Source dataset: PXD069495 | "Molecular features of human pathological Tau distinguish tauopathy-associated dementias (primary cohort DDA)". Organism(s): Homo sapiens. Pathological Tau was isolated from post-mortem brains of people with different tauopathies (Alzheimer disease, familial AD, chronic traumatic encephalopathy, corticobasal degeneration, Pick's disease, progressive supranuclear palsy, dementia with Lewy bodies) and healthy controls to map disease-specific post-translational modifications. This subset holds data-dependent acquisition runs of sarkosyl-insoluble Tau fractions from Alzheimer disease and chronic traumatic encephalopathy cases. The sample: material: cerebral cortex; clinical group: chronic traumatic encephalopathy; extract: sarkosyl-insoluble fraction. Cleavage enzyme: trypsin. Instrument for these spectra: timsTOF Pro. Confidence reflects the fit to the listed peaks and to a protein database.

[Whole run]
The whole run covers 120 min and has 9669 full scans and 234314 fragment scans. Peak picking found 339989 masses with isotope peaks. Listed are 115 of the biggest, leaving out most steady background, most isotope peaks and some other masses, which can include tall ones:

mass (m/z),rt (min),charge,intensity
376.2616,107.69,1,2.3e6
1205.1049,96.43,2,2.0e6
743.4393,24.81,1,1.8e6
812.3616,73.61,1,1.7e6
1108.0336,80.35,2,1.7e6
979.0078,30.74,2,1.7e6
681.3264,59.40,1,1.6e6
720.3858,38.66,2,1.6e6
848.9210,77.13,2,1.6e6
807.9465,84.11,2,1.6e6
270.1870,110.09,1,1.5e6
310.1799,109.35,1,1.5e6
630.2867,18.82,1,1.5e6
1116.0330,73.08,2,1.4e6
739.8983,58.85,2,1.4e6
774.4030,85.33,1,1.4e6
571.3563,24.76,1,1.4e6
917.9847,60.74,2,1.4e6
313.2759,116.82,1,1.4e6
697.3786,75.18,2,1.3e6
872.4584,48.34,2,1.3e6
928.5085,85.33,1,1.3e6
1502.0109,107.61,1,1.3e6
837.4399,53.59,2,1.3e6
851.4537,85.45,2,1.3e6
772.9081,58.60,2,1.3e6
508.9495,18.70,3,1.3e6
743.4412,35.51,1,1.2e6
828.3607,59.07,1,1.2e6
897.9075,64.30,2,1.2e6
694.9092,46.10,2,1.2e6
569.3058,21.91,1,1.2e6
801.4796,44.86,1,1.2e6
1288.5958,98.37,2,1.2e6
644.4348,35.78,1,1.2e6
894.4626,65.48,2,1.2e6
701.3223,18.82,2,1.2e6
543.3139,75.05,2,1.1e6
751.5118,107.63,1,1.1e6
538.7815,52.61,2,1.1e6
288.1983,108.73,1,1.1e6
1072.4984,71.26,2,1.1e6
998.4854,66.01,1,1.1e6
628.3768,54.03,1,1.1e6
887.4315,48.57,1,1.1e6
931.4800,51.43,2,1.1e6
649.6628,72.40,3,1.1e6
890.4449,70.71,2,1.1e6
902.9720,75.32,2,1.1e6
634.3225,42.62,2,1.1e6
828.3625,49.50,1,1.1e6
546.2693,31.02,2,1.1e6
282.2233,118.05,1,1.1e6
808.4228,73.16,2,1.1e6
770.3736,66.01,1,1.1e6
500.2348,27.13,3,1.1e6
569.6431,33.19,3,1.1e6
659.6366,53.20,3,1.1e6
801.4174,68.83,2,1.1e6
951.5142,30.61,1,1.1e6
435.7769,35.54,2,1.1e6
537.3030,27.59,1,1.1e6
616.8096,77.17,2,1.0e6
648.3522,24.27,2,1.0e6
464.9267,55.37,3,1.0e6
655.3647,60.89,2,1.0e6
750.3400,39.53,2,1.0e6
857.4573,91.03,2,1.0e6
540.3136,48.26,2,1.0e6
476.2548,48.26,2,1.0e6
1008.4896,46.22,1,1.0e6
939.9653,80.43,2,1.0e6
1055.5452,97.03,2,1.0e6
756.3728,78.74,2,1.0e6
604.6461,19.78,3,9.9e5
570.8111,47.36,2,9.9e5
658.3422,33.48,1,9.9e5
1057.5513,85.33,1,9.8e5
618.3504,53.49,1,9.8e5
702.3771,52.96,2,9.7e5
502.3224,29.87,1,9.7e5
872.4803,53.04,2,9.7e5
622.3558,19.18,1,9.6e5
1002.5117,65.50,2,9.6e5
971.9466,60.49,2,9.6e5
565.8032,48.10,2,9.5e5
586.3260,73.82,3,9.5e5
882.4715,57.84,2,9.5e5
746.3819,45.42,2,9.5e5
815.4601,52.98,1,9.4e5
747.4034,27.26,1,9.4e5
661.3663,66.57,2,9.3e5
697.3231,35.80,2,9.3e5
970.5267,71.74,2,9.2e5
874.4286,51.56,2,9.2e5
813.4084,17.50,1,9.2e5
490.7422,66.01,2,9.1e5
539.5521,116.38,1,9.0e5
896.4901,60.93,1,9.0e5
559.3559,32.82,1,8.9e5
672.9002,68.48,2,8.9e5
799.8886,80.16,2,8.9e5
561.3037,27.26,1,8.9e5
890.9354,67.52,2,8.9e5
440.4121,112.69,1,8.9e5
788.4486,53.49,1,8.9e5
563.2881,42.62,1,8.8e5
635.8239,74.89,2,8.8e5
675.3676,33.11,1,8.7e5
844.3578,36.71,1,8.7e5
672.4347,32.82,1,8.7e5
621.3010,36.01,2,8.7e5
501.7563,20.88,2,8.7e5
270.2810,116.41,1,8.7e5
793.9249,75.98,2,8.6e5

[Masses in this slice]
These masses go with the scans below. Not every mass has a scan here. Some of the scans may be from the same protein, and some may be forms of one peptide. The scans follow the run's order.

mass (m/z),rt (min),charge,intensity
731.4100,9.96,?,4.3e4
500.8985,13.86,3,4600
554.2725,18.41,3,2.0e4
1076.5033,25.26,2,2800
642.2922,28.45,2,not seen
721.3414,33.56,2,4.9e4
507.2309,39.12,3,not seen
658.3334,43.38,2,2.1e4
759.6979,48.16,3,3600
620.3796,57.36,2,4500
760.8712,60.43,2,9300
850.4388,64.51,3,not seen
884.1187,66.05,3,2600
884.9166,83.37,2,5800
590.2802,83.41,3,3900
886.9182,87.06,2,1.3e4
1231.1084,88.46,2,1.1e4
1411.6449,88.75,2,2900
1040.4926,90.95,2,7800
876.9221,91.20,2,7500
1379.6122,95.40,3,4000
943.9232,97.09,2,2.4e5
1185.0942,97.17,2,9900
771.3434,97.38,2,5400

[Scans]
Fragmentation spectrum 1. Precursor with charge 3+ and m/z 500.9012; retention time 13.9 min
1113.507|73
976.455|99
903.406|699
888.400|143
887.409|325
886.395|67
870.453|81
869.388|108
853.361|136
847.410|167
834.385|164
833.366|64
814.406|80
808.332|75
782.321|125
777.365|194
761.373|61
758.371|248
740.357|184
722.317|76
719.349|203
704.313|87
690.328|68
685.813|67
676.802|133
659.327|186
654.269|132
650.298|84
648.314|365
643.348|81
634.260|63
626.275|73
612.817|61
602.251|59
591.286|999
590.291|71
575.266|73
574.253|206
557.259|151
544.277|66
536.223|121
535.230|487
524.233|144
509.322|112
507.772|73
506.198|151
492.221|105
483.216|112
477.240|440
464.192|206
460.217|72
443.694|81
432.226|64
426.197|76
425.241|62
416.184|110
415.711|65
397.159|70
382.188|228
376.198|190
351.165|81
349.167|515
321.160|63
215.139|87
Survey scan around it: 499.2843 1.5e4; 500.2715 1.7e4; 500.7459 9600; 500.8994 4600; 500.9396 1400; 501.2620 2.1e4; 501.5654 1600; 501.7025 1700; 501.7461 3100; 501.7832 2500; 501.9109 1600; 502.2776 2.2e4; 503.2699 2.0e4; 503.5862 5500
Top candidate: MQQHEQALADC(+71.04)R
Match probability: 99%
From: E3 ubiquitin-protein ligase CHIP (STUB1, Q9UNE7)
Ions assigned: 349.167 y2, 464.192 y3, 535.230 y4, 648.314 y5, 719.349 y6, 847.410 y7, 976.455 y8, 1113.507 y9, 557.259 y9++, 654.269 b5, 782.321 b6, 853.361 b7, 676.802 y11-NH3++, 626.275 a5

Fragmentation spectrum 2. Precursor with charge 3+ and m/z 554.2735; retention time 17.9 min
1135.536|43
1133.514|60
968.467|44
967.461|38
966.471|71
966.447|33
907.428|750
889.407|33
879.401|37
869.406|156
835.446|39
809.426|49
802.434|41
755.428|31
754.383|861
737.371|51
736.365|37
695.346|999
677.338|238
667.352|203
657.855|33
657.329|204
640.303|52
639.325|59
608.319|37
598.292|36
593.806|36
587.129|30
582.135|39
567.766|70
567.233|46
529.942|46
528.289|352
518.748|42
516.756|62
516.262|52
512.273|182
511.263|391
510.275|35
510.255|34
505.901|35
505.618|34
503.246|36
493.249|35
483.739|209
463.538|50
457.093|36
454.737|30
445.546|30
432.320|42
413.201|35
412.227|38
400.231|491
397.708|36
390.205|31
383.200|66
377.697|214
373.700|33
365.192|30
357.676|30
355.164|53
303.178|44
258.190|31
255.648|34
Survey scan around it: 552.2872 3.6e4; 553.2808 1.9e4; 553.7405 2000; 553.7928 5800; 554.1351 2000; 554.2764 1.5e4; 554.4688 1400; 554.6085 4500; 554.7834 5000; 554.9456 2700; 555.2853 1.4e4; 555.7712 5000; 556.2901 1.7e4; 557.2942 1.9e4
Top candidate: AGRPEPSPDPEQPAGR
Match probability: 99%
From: Ubiquitin carboxyl-terminal hydrolase 31 (USP31, Q70CQ4)
Ions assigned: 303.178 y3, 400.231 y4, 528.289 y5, 657.329 y6, 754.383 y7, 377.697 y7++, 869.406 y8, 966.471 y9, 483.739 y9++, 640.303 y12++, 511.263 b5, 608.319 b6, 695.346 b7, 907.428 b9, 1133.514 b11, 383.200 y4-NH3, 639.325 y6-H2O, 736.365 y7-H2O, 737.371 y7-NH3, 518.748 y10-NH3++, 365.192 b4-NH3, 493.249 b5-H2O, 677.338 b7-H2O, 889.407 b9-H2O, 667.352 a7, 355.164 int(PEQ)

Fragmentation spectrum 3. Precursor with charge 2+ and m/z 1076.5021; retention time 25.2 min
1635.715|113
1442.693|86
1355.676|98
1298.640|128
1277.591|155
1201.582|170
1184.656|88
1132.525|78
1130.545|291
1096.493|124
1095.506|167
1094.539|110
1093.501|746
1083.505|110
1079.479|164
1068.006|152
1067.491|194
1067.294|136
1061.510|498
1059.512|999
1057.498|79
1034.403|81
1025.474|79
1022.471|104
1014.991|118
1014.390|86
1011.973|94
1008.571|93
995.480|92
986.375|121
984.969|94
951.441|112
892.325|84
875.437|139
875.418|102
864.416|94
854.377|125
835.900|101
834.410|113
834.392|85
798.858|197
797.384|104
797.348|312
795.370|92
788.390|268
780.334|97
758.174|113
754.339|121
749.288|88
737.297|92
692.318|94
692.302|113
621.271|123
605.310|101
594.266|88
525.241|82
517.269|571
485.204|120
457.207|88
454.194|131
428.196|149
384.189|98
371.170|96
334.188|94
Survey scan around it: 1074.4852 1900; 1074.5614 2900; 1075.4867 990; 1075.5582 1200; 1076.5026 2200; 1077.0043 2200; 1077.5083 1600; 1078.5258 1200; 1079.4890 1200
Top candidate: AGGGGAGGPGASGPAAPSSPSSPSSAR
Match probability: 90%
From: Ubiquitin carboxyl-terminal hydrolase 31 (USP31, Q70CQ4)
Ions assigned: 517.269 y5, 788.390 y8, 875.418 y9, 1059.512 y11, 1130.545 y12, 1201.582 y13, 1298.640 y14, 1355.676 y15, 1442.693 y16, 834.410 y19++, 371.170 b6, 428.196 b7, 485.204 b8, 797.348 b12, 854.377 b13, 951.441 b14, 1022.471 b15, 1093.501 b16, 1277.591 b18, 1635.715 b22, 621.271 b10-H2O, 692.318 b11-H2O, 1067.491 prec-H2O++, 1068.006 prec-NH3++

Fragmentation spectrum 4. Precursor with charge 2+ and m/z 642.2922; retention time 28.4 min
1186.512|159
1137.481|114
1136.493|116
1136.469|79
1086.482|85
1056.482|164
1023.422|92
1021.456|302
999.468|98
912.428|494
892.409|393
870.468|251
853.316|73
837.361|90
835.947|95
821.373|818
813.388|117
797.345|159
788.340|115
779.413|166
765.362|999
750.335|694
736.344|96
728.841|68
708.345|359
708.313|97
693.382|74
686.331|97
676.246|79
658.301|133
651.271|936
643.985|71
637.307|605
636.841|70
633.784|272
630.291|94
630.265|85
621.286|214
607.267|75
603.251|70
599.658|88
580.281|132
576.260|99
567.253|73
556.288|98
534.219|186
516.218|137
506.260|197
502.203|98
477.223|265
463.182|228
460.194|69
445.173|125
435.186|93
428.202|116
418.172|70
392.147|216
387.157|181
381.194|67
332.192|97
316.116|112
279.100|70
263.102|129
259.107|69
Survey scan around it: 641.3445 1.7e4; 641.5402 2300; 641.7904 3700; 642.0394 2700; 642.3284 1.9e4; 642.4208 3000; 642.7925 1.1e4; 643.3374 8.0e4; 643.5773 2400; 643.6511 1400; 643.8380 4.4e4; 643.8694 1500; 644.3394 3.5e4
Top candidate: FDEAAVC(+71.04)C(+71.04)QR
Match probability: 90%
From: G-protein-signaling modulator 1 (GPSM1, Q86YR5)
Ions assigned: 477.223 y3, 651.271 y4, 750.335 y5, 821.373 y6, 892.409 y7, 1021.456 y8, 1136.493 y9, 263.102 b2, 392.147 b3, 463.182 b4, 534.219 b5, 460.194 y3-NH3, 445.173 b4-H2O, 516.218 b5-H2O, 435.186 a4, 316.116 int(DEA)

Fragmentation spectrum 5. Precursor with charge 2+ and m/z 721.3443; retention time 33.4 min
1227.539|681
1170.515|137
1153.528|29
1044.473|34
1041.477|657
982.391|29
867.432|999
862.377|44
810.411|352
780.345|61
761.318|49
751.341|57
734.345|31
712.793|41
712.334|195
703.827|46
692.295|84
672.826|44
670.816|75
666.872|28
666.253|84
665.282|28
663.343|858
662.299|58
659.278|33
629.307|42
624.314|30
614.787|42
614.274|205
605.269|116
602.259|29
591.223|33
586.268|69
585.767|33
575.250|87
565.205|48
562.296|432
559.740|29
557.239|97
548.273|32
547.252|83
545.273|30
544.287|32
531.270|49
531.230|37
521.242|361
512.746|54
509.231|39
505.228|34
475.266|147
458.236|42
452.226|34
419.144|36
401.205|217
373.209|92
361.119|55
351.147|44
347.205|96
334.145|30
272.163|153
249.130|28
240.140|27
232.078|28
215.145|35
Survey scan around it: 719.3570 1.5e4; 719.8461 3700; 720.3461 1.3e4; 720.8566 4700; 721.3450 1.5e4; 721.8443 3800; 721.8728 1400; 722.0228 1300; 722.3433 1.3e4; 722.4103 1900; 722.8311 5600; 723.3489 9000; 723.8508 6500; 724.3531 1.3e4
Top candidate: TLGEC(+71.04)GFTSQTAR
Match probability: 99%
From: Elongin-B (ELOB, Q15370)
Ions assigned: 347.205 y3, 475.266 y4, 562.296 y5, 663.343 y6, 810.411 y7, 867.432 y8, 1041.477 y9, 521.242 y9++, 1170.515 y10, 585.767 y10++, 1227.539 y11, 614.274 y11++, 670.816 y12++, 272.163 b3, 401.205 b4, 575.250 b5, 458.236 y4-NH3, 544.287 y5-H2O, 545.273 y5-NH3, 605.269 y11-H2O++, 662.299 y12-NH3++, 557.239 b5-H2O, 862.377 b8-H2O, 373.209 a4, 547.252 a5, 712.334 prec-H2O++, 361.119 int(GEC(+71.04))

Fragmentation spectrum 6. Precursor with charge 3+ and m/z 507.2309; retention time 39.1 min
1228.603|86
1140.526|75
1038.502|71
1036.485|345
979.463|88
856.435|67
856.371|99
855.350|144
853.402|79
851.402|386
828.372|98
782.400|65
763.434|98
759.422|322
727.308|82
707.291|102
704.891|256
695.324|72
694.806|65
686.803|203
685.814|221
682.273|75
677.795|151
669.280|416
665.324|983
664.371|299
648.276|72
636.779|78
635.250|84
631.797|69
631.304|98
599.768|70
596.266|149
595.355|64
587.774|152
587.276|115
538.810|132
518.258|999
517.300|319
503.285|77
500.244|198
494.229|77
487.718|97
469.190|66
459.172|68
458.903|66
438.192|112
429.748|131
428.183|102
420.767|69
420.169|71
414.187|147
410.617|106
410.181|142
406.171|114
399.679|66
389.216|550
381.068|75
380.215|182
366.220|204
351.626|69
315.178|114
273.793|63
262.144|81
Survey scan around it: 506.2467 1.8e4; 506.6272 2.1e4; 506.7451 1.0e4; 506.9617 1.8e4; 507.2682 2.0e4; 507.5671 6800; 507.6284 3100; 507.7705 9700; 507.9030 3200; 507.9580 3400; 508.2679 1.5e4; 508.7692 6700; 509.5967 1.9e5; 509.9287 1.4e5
Top candidate: MQSHGQWFEVDR
Match probability: 99%
From: Copine-4 (CPNE4, Q96A23)
Ions assigned: 389.216 y3, 518.258 y4, 665.324 y5, 851.402 y6, 979.463 y7, 1036.485 y8, 587.276 y9++, 669.280 b6, 855.350 b7, 428.183 b7++, 500.244 y4-H2O, 685.814 y11-H2O++, 410.181 int(QSHG), 587.774 y9++ isotope

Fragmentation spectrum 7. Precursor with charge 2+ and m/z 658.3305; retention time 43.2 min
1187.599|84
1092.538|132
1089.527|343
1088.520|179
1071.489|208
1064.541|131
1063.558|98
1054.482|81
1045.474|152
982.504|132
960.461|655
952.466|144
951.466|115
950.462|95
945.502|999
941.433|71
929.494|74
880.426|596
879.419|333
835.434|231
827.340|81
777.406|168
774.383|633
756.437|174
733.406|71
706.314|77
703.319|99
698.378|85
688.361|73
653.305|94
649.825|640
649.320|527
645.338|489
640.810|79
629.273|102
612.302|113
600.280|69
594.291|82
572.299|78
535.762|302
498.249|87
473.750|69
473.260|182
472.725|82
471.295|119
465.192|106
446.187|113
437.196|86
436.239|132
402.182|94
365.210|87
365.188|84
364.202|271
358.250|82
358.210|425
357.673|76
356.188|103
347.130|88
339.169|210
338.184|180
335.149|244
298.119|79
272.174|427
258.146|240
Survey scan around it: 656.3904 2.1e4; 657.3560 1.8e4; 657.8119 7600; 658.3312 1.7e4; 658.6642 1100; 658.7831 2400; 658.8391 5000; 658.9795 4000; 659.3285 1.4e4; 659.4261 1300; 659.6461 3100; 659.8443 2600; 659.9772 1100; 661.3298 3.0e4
Top candidate: QVQWEC(+71.04)INPK
Match probability: 99%
From: Copine-4 (CPNE4, Q96A23)
Ions assigned: 358.210 y3, 471.295 y4, 645.338 y5, 774.383 y6, 960.461 y7, 1088.520 y8, 1187.599 y9, 594.291 y9++, 356.188 b3, 1071.489 y8-NH3, 535.762 y8-H2O++, 338.184 b3-H2O, 339.169 b3-NH3, 653.305 b5-H2O, 827.340 b6-H2O, 941.433 b7-NH3, 1054.482 b8-H2O, 649.320 prec-H2O++, 649.825 prec-NH3++, 402.182 int(C(+71.04)IN)

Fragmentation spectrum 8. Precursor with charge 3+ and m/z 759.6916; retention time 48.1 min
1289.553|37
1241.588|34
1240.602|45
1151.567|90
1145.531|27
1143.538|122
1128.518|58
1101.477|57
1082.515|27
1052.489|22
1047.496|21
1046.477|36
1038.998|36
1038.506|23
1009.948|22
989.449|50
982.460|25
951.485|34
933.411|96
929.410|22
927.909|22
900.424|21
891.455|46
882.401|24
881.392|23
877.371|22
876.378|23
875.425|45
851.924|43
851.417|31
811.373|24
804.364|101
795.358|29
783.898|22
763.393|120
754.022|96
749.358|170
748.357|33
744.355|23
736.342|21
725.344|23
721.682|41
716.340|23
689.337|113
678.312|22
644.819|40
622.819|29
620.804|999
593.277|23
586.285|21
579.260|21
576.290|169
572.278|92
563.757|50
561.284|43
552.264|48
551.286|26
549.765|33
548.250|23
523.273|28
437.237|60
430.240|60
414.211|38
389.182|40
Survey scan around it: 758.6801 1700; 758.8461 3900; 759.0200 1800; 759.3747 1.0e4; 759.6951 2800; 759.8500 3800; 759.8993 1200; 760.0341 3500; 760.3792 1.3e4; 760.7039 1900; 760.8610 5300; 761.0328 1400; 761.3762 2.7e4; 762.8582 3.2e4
Top candidate: NSC(+71.04)SLHYIHPYQPNEYLK
Match probability: 99%
From: Copine-4 (CPNE4, Q96A23)
Ions assigned: 763.393 y6, 891.455 y7, 1151.567 y9, 576.290 y9++, 644.819 y10++, 851.417 y13++, 951.485 y15++, 1038.506 y16++, 721.682 y17+++, 876.378 b7, 989.449 b8, 563.757 b9++, 927.909 b15++, 754.022 prec-NH3+++, 389.182 int(PYQ), 414.211 int(LHY), 851.924 y13++ isotope, 1038.998 y16++ isotope
Likely also present: YDPPLEDGAMPSAR [z=2] - 430.240 y4, 561.284 y5, 586.285 b5, 689.337 y7, 804.364 y8, 933.411 y9, 1143.538 y11, 1240.602 y12

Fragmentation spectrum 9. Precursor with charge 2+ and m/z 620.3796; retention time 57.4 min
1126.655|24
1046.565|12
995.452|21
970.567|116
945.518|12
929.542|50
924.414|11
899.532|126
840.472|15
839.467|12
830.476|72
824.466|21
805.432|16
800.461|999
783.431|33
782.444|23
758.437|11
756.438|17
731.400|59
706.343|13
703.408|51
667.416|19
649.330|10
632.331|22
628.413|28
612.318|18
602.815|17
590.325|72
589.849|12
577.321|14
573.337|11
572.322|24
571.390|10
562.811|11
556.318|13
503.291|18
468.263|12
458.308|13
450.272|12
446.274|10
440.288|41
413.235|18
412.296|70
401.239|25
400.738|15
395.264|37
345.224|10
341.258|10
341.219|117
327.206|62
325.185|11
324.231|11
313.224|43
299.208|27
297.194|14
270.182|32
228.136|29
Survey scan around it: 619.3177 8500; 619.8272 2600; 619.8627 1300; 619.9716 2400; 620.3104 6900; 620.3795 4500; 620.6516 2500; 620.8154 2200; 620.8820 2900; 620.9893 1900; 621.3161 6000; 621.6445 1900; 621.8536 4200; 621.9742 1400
Top candidate: IGVAVPLSGTVAR
Match probability: 99%
From: Ubiquitin carboxyl-terminal hydrolase 31 (USP31, Q70CQ4)
Ions assigned: 345.224 y3, 446.274 y4, 503.291 y5, 590.325 y6, 703.408 y7, 800.461 y8, 400.738 y8++, 899.532 y9, 450.272 y9++, 970.567 y10, 1126.655 y12, 270.182 b3, 341.219 b4, 440.288 b5, 572.322 y6-H2O, 782.444 y8-H2O, 783.431 y8-NH3, 313.224 a4, 228.136 int(GVA)

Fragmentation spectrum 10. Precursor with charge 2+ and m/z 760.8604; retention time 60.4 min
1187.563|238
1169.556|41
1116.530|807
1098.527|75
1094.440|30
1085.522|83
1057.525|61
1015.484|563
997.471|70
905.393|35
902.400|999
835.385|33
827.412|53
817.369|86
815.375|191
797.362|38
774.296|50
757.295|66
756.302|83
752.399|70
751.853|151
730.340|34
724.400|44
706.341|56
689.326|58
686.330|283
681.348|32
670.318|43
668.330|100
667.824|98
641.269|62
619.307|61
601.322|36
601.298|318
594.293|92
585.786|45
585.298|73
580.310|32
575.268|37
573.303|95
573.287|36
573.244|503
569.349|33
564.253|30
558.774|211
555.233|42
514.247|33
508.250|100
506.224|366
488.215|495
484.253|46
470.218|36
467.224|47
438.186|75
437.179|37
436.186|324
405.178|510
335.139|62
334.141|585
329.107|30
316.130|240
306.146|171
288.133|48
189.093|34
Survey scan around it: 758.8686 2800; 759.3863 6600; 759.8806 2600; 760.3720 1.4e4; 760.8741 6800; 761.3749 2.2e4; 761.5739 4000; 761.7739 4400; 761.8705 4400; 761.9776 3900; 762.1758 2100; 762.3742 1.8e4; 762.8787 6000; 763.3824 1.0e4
Top candidate: not identified

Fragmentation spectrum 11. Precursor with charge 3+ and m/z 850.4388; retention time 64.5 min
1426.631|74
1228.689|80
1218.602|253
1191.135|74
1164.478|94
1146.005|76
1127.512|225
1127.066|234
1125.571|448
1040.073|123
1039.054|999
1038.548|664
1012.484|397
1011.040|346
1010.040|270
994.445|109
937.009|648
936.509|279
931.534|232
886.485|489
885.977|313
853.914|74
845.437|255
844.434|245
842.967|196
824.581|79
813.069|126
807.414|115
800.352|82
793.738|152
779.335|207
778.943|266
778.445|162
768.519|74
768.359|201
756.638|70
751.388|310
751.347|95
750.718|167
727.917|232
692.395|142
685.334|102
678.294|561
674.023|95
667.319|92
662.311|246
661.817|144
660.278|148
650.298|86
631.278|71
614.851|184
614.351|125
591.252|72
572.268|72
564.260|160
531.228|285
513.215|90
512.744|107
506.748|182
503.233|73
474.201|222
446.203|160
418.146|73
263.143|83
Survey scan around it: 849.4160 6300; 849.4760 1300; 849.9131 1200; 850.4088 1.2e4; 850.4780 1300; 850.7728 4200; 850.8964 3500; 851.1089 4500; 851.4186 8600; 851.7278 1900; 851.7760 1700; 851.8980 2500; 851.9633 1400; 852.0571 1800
Top candidate: LGEC(+71.04)GFTSQTARPQAPATVGLAFR
Match probability: 90%
From: Elongin-B (ELOB, Q15370)
Ions assigned: 931.534 y9, 614.351 y12++, 692.395 y13++, 727.917 y14++, 778.445 y15++, 885.977 y17++, 936.509 y18++, 1010.040 y19++, 1038.548 y20++, 1125.571 y21++, 750.718 y21+++, 793.738 y22+++, 1218.602 y23++, 474.201 b4, 531.228 b5, 678.294 b6, 779.335 b7, 994.445 b9, 661.817 b12++, 513.215 b5-H2O, 660.278 b6-H2O, 446.203 a4, 650.298 a6, 751.347 a7, 844.434 prec-H2O+++, 614.851 y12++ isotope, 778.943 y15++ isotope, 886.485 y17++ isotope, 1039.054 y20++ isotope

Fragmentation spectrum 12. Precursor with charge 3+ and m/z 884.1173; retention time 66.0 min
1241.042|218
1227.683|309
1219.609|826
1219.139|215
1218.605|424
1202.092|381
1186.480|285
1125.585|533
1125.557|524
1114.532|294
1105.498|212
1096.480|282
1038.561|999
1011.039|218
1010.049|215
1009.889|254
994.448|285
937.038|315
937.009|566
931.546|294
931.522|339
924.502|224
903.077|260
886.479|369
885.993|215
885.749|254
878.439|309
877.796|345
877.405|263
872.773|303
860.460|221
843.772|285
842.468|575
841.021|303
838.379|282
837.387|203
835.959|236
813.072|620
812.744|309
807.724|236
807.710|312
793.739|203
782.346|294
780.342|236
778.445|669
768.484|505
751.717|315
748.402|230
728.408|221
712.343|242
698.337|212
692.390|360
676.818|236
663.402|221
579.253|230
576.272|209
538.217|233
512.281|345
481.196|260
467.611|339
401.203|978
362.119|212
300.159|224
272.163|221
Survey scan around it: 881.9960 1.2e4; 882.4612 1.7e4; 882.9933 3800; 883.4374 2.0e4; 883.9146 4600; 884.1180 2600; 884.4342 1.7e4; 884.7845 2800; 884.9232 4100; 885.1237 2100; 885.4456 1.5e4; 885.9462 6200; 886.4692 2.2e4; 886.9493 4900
Relative to scan 11, the neutral mass is about 101.04 Da heavier. Shared peaks include scan 11's y13++, y15++, y17++, y19++, y20++, y21++, y22+++ and y23++. Shifted by that mass, divided by the ion's charge: scan 11's b12++ to 712.343 (b13++ here).
Top candidate: TLGEC(+71.04)GFTSQTARPQAPATVGLAFR
Match probability: 90%
From: Elongin-B (ELOB, Q15370)
Ions assigned: 931.546 y9, 1227.683 y12, 692.390 y13++, 778.445 y15++, 842.468 y16++, 885.993 y17++, 1010.049 y19++, 1038.561 y20++, 1125.585 y21++, 793.739 y22+++, 1218.605 y23++, 812.744 y23+++, 272.163 b3, 401.203 b4, 712.343 b13++, 878.439 prec-NH3+++, 300.159 int(LGE), 813.072 y23+++ isotope

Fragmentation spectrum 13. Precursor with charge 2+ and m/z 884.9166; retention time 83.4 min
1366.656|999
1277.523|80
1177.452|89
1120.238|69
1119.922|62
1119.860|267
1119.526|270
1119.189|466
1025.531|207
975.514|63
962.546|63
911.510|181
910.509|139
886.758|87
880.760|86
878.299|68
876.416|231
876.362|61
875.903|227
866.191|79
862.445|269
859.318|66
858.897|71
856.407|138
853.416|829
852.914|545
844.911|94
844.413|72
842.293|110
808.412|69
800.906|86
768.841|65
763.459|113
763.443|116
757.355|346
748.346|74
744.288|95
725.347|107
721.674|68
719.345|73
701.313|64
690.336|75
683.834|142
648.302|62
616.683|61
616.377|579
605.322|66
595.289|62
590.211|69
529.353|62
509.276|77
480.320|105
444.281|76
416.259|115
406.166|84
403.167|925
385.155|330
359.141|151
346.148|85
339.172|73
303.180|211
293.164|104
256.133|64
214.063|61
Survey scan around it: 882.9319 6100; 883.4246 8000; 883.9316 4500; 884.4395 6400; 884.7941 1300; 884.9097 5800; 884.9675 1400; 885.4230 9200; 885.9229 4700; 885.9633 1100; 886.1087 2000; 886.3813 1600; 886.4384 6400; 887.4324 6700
Top candidate: GPTM(+15.99)PDEDFFSLIQR
Match probability: 99%
From: G-protein-signaling modulator 1 (GPSM1, Q86YR5)
Ions assigned: 303.180 y2, 416.259 y3, 529.353 y4, 616.377 y5, 763.443 y6, 910.509 y7, 1025.531 y8, 1366.656 y11, 683.834 y11++, 757.355 y12++, 856.407 y14++, 256.133 b3, 403.167 b4, 744.288 b7, 859.318 b8, 748.346 y12-H2O++, 385.155 b4-H2O, 852.914 prec-CH4SO++, 875.903 prec-H2O++, 876.416 prec-NH3++, 853.416 prec-CH4SO++ isotope

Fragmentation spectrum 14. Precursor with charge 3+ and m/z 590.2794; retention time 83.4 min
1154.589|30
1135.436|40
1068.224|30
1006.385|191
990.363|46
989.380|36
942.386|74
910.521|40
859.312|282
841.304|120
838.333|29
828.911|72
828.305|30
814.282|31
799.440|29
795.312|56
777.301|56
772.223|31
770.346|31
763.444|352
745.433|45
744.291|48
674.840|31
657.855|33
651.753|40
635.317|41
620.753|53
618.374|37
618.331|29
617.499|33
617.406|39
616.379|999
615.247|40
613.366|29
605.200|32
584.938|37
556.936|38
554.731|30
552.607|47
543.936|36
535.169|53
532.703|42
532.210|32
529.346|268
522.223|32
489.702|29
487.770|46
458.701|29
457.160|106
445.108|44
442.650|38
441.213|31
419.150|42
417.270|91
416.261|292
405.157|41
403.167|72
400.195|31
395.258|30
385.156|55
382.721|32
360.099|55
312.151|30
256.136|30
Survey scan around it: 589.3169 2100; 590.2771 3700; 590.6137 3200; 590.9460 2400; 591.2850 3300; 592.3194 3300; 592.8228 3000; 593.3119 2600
The same neutral mass as scan 13, at another charge and at about the same time. Shared peaks include scan 13's b4, b7, b8, y3, y4, y5, y6 and y7.
Top candidate: GPTM(+15.99)PDEDFFSLIQR
Match probability: 99%
From: G-protein-signaling modulator 1 (GPSM1, Q86YR5)
Ions assigned: 416.261 y3, 529.346 y4, 616.379 y5, 763.444 y6, 910.521 y7, 1154.589 y9, 635.317 y10++, 403.167 b4, 615.247 b6, 744.291 b7, 859.312 b8, 1006.385 b9, 745.433 y6-H2O, 674.840 y11-H2O++, 385.156 b4-H2O, 841.304 b8-H2O, 942.386 b9-CH4SO, 1135.436 b10-H2O, 457.160 int(PDED)

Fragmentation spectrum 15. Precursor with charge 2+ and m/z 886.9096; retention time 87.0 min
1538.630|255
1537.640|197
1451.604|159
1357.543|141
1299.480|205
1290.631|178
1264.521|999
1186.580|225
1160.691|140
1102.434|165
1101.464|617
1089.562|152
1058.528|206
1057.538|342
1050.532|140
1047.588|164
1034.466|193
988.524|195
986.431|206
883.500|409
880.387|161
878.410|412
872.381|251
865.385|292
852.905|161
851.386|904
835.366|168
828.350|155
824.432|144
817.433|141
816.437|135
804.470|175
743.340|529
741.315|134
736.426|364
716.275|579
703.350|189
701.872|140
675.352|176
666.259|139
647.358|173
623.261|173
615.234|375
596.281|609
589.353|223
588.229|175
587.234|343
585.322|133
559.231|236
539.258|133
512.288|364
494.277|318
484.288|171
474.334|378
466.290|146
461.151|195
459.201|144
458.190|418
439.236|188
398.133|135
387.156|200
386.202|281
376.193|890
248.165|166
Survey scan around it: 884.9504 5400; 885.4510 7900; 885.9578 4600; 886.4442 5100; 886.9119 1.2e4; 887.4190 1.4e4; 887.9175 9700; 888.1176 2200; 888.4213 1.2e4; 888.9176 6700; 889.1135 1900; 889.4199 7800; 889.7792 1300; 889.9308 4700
Top candidate: APSSDEEC(+71.04)FFDLLTK
Match probability: 99%
From: G-protein-signaling modulator 1 (GPSM1, Q86YR5)
Ions assigned: 248.165 y2, 474.334 y4, 589.353 y5, 736.426 y6, 883.500 y7, 1057.538 y8, 1186.580 y9, 851.386 y14++, 458.190 b5, 587.234 b6, 716.275 b7, 1299.480 b11, 878.410 prec-NH3++, 461.151 int(SDEE)

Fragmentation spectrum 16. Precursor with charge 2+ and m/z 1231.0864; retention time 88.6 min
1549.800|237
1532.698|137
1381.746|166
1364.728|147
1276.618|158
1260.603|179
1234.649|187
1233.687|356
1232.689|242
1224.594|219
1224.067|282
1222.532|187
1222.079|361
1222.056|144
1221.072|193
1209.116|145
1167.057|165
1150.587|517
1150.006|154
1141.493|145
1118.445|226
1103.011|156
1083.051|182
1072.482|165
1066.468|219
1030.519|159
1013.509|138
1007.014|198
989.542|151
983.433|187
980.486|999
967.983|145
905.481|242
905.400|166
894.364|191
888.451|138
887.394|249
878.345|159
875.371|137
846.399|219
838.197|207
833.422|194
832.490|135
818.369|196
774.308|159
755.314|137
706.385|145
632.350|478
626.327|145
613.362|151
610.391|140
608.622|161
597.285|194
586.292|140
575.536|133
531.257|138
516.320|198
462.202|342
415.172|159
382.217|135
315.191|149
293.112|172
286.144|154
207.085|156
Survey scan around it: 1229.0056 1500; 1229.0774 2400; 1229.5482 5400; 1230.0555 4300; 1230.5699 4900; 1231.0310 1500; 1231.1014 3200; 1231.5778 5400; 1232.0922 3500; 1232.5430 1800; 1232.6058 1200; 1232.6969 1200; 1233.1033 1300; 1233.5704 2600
Top candidate: M(+15.99)SNIYESAANTLGIFNSPC(+71.04)LTK
Match probability: 90%
From: Copine-4 (CPNE4, Q96A23)
Ions assigned: 632.350 y5, 833.422 y7, 980.486 y8, 1150.587 y10, 1364.728 y12, 1549.800 y14, 462.202 b4, 983.433 b9, 894.364 b8-H2O, 1222.079 prec-H2O++

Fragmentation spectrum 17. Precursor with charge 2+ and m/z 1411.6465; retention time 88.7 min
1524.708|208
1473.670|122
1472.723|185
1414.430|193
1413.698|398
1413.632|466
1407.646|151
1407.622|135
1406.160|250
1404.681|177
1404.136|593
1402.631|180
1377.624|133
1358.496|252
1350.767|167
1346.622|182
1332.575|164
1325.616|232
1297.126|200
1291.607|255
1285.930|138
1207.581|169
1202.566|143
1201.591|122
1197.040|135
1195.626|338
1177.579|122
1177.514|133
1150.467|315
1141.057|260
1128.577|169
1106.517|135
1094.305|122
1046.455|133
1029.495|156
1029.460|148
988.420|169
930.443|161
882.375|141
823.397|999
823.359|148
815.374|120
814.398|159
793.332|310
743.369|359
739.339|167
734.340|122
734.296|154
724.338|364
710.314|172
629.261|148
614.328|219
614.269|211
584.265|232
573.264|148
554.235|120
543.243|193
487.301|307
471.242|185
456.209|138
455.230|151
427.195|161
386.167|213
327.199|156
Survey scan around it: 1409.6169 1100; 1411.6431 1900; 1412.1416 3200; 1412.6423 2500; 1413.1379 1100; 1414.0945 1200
Top candidate: DQAVEAQAC(+71.04)YSLGNTYTLLQDYER
Match probability: 90%
From: G-protein-signaling modulator 1 (GPSM1, Q86YR5)
Ions assigned: 710.314 y5, 823.397 y6, 1472.723 y12, 543.243 b5, 1407.622 b13, 724.338 b7-H2O, 1332.575 b12-H2O, 1402.631 prec-H2O++

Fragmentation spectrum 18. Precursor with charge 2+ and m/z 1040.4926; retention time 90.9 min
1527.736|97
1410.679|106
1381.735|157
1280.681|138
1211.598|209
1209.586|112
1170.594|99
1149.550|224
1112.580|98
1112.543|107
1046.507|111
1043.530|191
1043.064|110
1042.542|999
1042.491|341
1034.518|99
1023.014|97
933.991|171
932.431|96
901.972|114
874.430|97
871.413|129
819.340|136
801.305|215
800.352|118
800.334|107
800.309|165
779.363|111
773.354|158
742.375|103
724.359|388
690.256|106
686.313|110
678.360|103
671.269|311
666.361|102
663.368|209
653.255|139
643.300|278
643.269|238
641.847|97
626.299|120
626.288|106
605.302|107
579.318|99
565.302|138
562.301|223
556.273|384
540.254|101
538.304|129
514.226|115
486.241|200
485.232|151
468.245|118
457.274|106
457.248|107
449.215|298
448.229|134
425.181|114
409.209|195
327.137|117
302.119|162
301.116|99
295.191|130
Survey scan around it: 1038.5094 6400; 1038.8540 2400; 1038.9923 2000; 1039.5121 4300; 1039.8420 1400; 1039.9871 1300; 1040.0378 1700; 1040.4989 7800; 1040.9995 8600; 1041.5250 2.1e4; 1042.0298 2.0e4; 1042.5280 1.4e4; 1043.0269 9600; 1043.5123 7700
Top candidate: YYGGTEFIDELETLC(+71.04)QK
Match probability: 90%
From: Serine hydroxymethyltransferase, cytosolic (SHMT1, P34896)
Ions assigned: 449.215 y3, 562.301 y4, 1034.518 y8, 1149.550 y9, 327.137 b2, 671.269 b6, 653.255 b6-H2O, 800.334 b7-H2O, 643.269 a6

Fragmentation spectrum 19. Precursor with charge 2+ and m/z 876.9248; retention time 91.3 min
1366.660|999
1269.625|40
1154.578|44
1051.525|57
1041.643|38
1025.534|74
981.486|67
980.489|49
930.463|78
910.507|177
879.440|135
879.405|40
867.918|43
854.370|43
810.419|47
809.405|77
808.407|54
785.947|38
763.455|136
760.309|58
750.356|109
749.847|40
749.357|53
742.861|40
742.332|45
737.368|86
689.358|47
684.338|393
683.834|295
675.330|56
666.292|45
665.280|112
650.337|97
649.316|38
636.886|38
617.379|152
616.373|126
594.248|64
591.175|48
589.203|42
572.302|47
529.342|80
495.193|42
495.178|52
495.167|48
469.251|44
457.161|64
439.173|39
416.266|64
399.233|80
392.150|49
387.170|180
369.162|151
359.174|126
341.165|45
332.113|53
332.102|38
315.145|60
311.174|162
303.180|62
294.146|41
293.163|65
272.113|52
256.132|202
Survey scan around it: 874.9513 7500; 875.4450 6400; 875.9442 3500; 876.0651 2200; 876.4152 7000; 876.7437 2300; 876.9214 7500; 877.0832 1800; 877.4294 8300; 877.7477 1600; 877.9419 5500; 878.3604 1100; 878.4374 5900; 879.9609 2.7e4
Relative to scan 14, the neutral mass is about 15.98 Da lighter. The peaks in common include that scan's y3, y4, y5, y6, y7 and y9.
Top candidate: GPTMPDEDFFSLIQR
Match probability: 99%
From: G-protein-signaling modulator 1 (GPSM1, Q86YR5)
Ions assigned: 303.180 y2, 416.266 y3, 529.342 y4, 616.373 y5, 763.455 y6, 910.507 y7, 1025.534 y8, 1154.578 y9, 1269.625 y10, 1366.660 y11, 683.834 y11++, 749.357 y12++, 256.132 b3, 387.170 b4, 399.233 y3-NH3, 675.330 y11-NH3++, 369.162 b4-H2O, 359.174 a4, 867.918 prec-H2O++, 684.338 y11++ isotope

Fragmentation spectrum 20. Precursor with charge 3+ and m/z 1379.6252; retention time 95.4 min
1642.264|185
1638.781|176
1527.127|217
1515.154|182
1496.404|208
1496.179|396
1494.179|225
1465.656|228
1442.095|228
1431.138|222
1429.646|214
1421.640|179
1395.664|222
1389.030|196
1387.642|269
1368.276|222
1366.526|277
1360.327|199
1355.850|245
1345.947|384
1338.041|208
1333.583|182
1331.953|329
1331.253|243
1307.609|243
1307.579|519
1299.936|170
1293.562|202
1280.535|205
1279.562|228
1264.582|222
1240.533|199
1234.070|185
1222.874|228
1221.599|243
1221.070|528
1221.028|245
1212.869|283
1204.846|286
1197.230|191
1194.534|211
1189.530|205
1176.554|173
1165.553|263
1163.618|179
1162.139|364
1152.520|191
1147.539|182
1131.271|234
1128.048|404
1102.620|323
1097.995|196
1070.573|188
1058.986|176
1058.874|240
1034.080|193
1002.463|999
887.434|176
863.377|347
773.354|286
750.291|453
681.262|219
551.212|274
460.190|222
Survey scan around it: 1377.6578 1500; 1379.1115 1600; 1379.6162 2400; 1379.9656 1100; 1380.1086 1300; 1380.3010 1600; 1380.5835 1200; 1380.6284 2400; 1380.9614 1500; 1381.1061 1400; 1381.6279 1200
Top candidate: ADDTFEALC(+71.04)IEPFSSPPELPDVM(+15.99)KPQDSGSSANEQAVQ
Match probability: 60%
From: Elongin-B (ELOB, Q15370), if the peptide is right
Ions assigned: 773.354 y15++, 1002.463 y19++, 1058.986 y20++, 1307.609 y25++, 1429.646 y27++, 1494.179 y28++, 750.291 b7, 863.377 b8, 1279.562 b11

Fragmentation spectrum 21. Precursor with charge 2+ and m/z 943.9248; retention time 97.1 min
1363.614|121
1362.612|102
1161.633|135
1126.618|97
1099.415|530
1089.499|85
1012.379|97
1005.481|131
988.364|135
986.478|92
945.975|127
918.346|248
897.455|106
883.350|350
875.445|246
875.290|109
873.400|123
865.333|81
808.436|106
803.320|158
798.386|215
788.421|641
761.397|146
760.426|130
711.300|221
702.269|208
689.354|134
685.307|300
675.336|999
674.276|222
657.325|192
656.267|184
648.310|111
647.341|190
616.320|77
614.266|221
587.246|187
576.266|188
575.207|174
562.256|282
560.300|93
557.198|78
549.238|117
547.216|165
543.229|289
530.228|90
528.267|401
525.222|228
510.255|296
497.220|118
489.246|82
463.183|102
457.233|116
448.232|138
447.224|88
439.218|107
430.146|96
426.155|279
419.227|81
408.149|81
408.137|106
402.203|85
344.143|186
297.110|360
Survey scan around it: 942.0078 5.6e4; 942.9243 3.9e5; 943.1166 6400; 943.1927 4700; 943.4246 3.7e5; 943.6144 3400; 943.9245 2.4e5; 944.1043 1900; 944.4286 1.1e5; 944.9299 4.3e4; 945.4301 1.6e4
Top candidate: EVIDAFISEN(+0.98)GWVEDY
Match probability: 95%
From: E3 ubiquitin-protein ligase CHIP (STUB1, Q9UNE7)
Ions assigned: 297.110 y2, 426.155 y3, 525.222 y4, 711.300 y5, 883.350 y7, 1012.379 y8, 1099.415 y9, 457.233 b4, 528.267 b5, 675.336 b6, 788.421 b7, 875.445 b8, 1362.612 b12, 408.137 y3-H2O, 865.333 y7-H2O, 439.218 b4-H2O, 510.255 b5-H2O, 657.325 b6-H2O, 986.478 b9-H2O, 647.341 a6, 760.426 a7, 344.143 int(VED), 419.227 int(AFIS), 447.224 int(IDAF), 530.228 int(WVED), 1363.614 b12 isotope

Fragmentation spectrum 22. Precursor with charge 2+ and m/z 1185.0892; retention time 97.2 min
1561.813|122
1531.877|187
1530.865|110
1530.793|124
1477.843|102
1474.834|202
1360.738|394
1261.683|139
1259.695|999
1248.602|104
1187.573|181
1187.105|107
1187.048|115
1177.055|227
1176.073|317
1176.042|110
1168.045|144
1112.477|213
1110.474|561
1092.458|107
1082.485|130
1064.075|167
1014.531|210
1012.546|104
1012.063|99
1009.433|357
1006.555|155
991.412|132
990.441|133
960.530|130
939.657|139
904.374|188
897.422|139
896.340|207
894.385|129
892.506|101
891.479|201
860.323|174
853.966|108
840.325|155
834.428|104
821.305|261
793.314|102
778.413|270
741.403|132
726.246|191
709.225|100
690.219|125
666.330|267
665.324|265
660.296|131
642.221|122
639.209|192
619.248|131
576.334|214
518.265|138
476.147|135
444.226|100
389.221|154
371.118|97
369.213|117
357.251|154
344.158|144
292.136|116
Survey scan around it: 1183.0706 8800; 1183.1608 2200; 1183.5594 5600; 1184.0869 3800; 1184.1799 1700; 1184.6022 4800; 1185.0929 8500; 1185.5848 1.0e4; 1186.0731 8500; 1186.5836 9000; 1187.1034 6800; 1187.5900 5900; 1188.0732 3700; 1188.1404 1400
Top candidate: DGC(+71.04)EYSLGLTPTGILIFEGANK
Match probability: 99%
From: Band 4.1-like protein 4B (EPB41L4B, Q9H329)
Ions assigned: 389.221 y4, 518.265 y5, 665.324 y6, 778.413 y7, 891.479 y8, 1259.695 y12, 1360.738 y13, 1530.865 y15, 476.147 b4, 639.209 b5, 726.246 b6, 896.340 b8, 1009.433 b9, 1110.474 b10, 821.305 b7-H2O, 991.412 b9-H2O, 1092.458 b10-H2O, 1082.485 a10, 1176.073 prec-H2O++, 369.213 int(GLTP), 1531.877 y15 isotope

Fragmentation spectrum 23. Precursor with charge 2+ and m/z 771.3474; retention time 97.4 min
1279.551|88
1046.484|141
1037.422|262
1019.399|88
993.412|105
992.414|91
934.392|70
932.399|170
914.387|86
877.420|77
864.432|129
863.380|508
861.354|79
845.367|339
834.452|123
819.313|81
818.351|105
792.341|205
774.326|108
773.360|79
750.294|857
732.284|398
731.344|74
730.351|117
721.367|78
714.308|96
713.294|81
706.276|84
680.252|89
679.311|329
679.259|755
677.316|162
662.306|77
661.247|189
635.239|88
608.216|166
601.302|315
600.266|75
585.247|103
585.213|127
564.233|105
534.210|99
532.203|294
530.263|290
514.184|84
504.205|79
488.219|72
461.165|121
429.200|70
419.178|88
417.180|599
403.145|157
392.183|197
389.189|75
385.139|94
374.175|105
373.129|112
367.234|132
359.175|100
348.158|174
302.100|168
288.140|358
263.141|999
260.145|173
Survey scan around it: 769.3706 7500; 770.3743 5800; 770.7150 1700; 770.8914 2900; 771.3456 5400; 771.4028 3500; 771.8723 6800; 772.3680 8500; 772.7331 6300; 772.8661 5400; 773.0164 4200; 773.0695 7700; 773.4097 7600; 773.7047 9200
Top candidate: ADDTFEALC(+71.04)IEPF
Match probability: 99%
From: Elongin-B (ELOB, Q15370)
Ions assigned: 263.141 y2, 392.183 y3, 679.311 y5, 302.100 b3, 403.145 b4, 679.259 b6, 750.294 b7, 863.380 b8, 1037.422 b9, 1279.551 b11, 374.175 y3-H2O, 385.139 b4-H2O, 532.203 b5-H2O, 661.247 b6-H2O, 732.284 b7-H2O, 845.367 b8-H2O, 260.145 int(LC(+71.04)-CO), 288.140 int(LC(+71.04)), 348.158 int(FEA), 359.175 int(ALC(+71.04)), 417.180 int(C(+71.04)IE), 488.219 int(EALC(+71.04)), 530.263 int(LC(+71.04)IE)

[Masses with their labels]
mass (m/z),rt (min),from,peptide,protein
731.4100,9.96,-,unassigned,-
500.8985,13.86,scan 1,MQQHEQALADC(+71.04)R,STUB1
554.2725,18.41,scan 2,AGRPEPSPDPEQPAGR,USP31
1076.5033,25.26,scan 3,AGGGGAGGPGASGPAAPSSPSSPSSAR,USP31
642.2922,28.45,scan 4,FDEAAVC(+71.04)C(+71.04)QR,GPSM1
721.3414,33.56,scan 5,TLGEC(+71.04)GFTSQTAR,ELOB
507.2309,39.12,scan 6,MQSHGQWFEVDR,CPNE4
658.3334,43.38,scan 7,QVQWEC(+71.04)INPK,CPNE4
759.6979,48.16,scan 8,NSC(+71.04)SLHYIHPYQPNEYLK,CPNE4
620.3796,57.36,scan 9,IGVAVPLSGTVAR,USP31
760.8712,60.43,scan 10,unassigned,-
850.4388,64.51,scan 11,LGEC(+71.04)GFTSQTARPQAPATVGLAFR,ELOB
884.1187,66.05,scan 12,TLGEC(+71.04)GFTSQTARPQAPATVGLAFR,ELOB
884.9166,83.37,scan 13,GPTM(+15.99)PDEDFFSLIQR,GPSM1
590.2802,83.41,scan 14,GPTM(+15.99)PDEDFFSLIQR,GPSM1
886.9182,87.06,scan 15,APSSDEEC(+71.04)FFDLLTK,GPSM1
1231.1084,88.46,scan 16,M(+15.99)SNIYESAANTLGIFNSPC(+71.04)LTK,CPNE4
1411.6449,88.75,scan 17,DQAVEAQAC(+71.04)YSLGNTYTLLQDYER,GPSM1
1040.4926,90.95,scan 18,YYGGTEFIDELETLC(+71.04)QK,SHMT1
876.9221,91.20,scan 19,GPTMPDEDFFSLIQR,GPSM1
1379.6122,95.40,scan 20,ADDTFEALC(+71.04)IEPFSSPPELPDVM(+15.99)KPQDSGSSANEQAVQ (uncertain),"ELOB, if the peptide is right"
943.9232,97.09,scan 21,EVIDAFISEN(+0.98)GWVEDY,STUB1
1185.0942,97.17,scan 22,DGC(+71.04)EYSLGLTPTGILIFEGANK,EPB41L4B
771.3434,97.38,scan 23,ADDTFEALC(+71.04)IEPF,ELOB

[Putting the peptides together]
- Scans 1 and 21: 2 peptides of E3 ubiquitin-protein ligase CHIP (STUB1, Q9UNE7). These scans cover residues 73-84 and 288-303 of its 303 residues.
- Scans 2, 3 and 9: 3 peptides of Ubiquitin carboxyl-terminal hydrolase 31 (USP31, Q70CQ4). These scans cover residues 33-59, 163-178 and 336-348 of its 1352 residues.
- Scans 4, 13, 14, 15, 17 and 19: 4 peptides of G-protein-signaling modulator 1 (GPSM1, Q86YR5). These scans cover residues 122-131, 284-307, 490-504 and 625-639 of its 675 residues.
- Scans 5, 11, 12 and 23: 4 peptides of Elongin-B (ELOB, Q15370). These scans cover residues 56-93 of its 118 residues. Scan 20 may belong here too.
- Scans 6, 7, 8 and 16: 4 peptides of Copine-4 (CPNE4, Q96A23). These scans cover residues 4-25, 52-63, 260-269 and 323-340 of its 557 residues.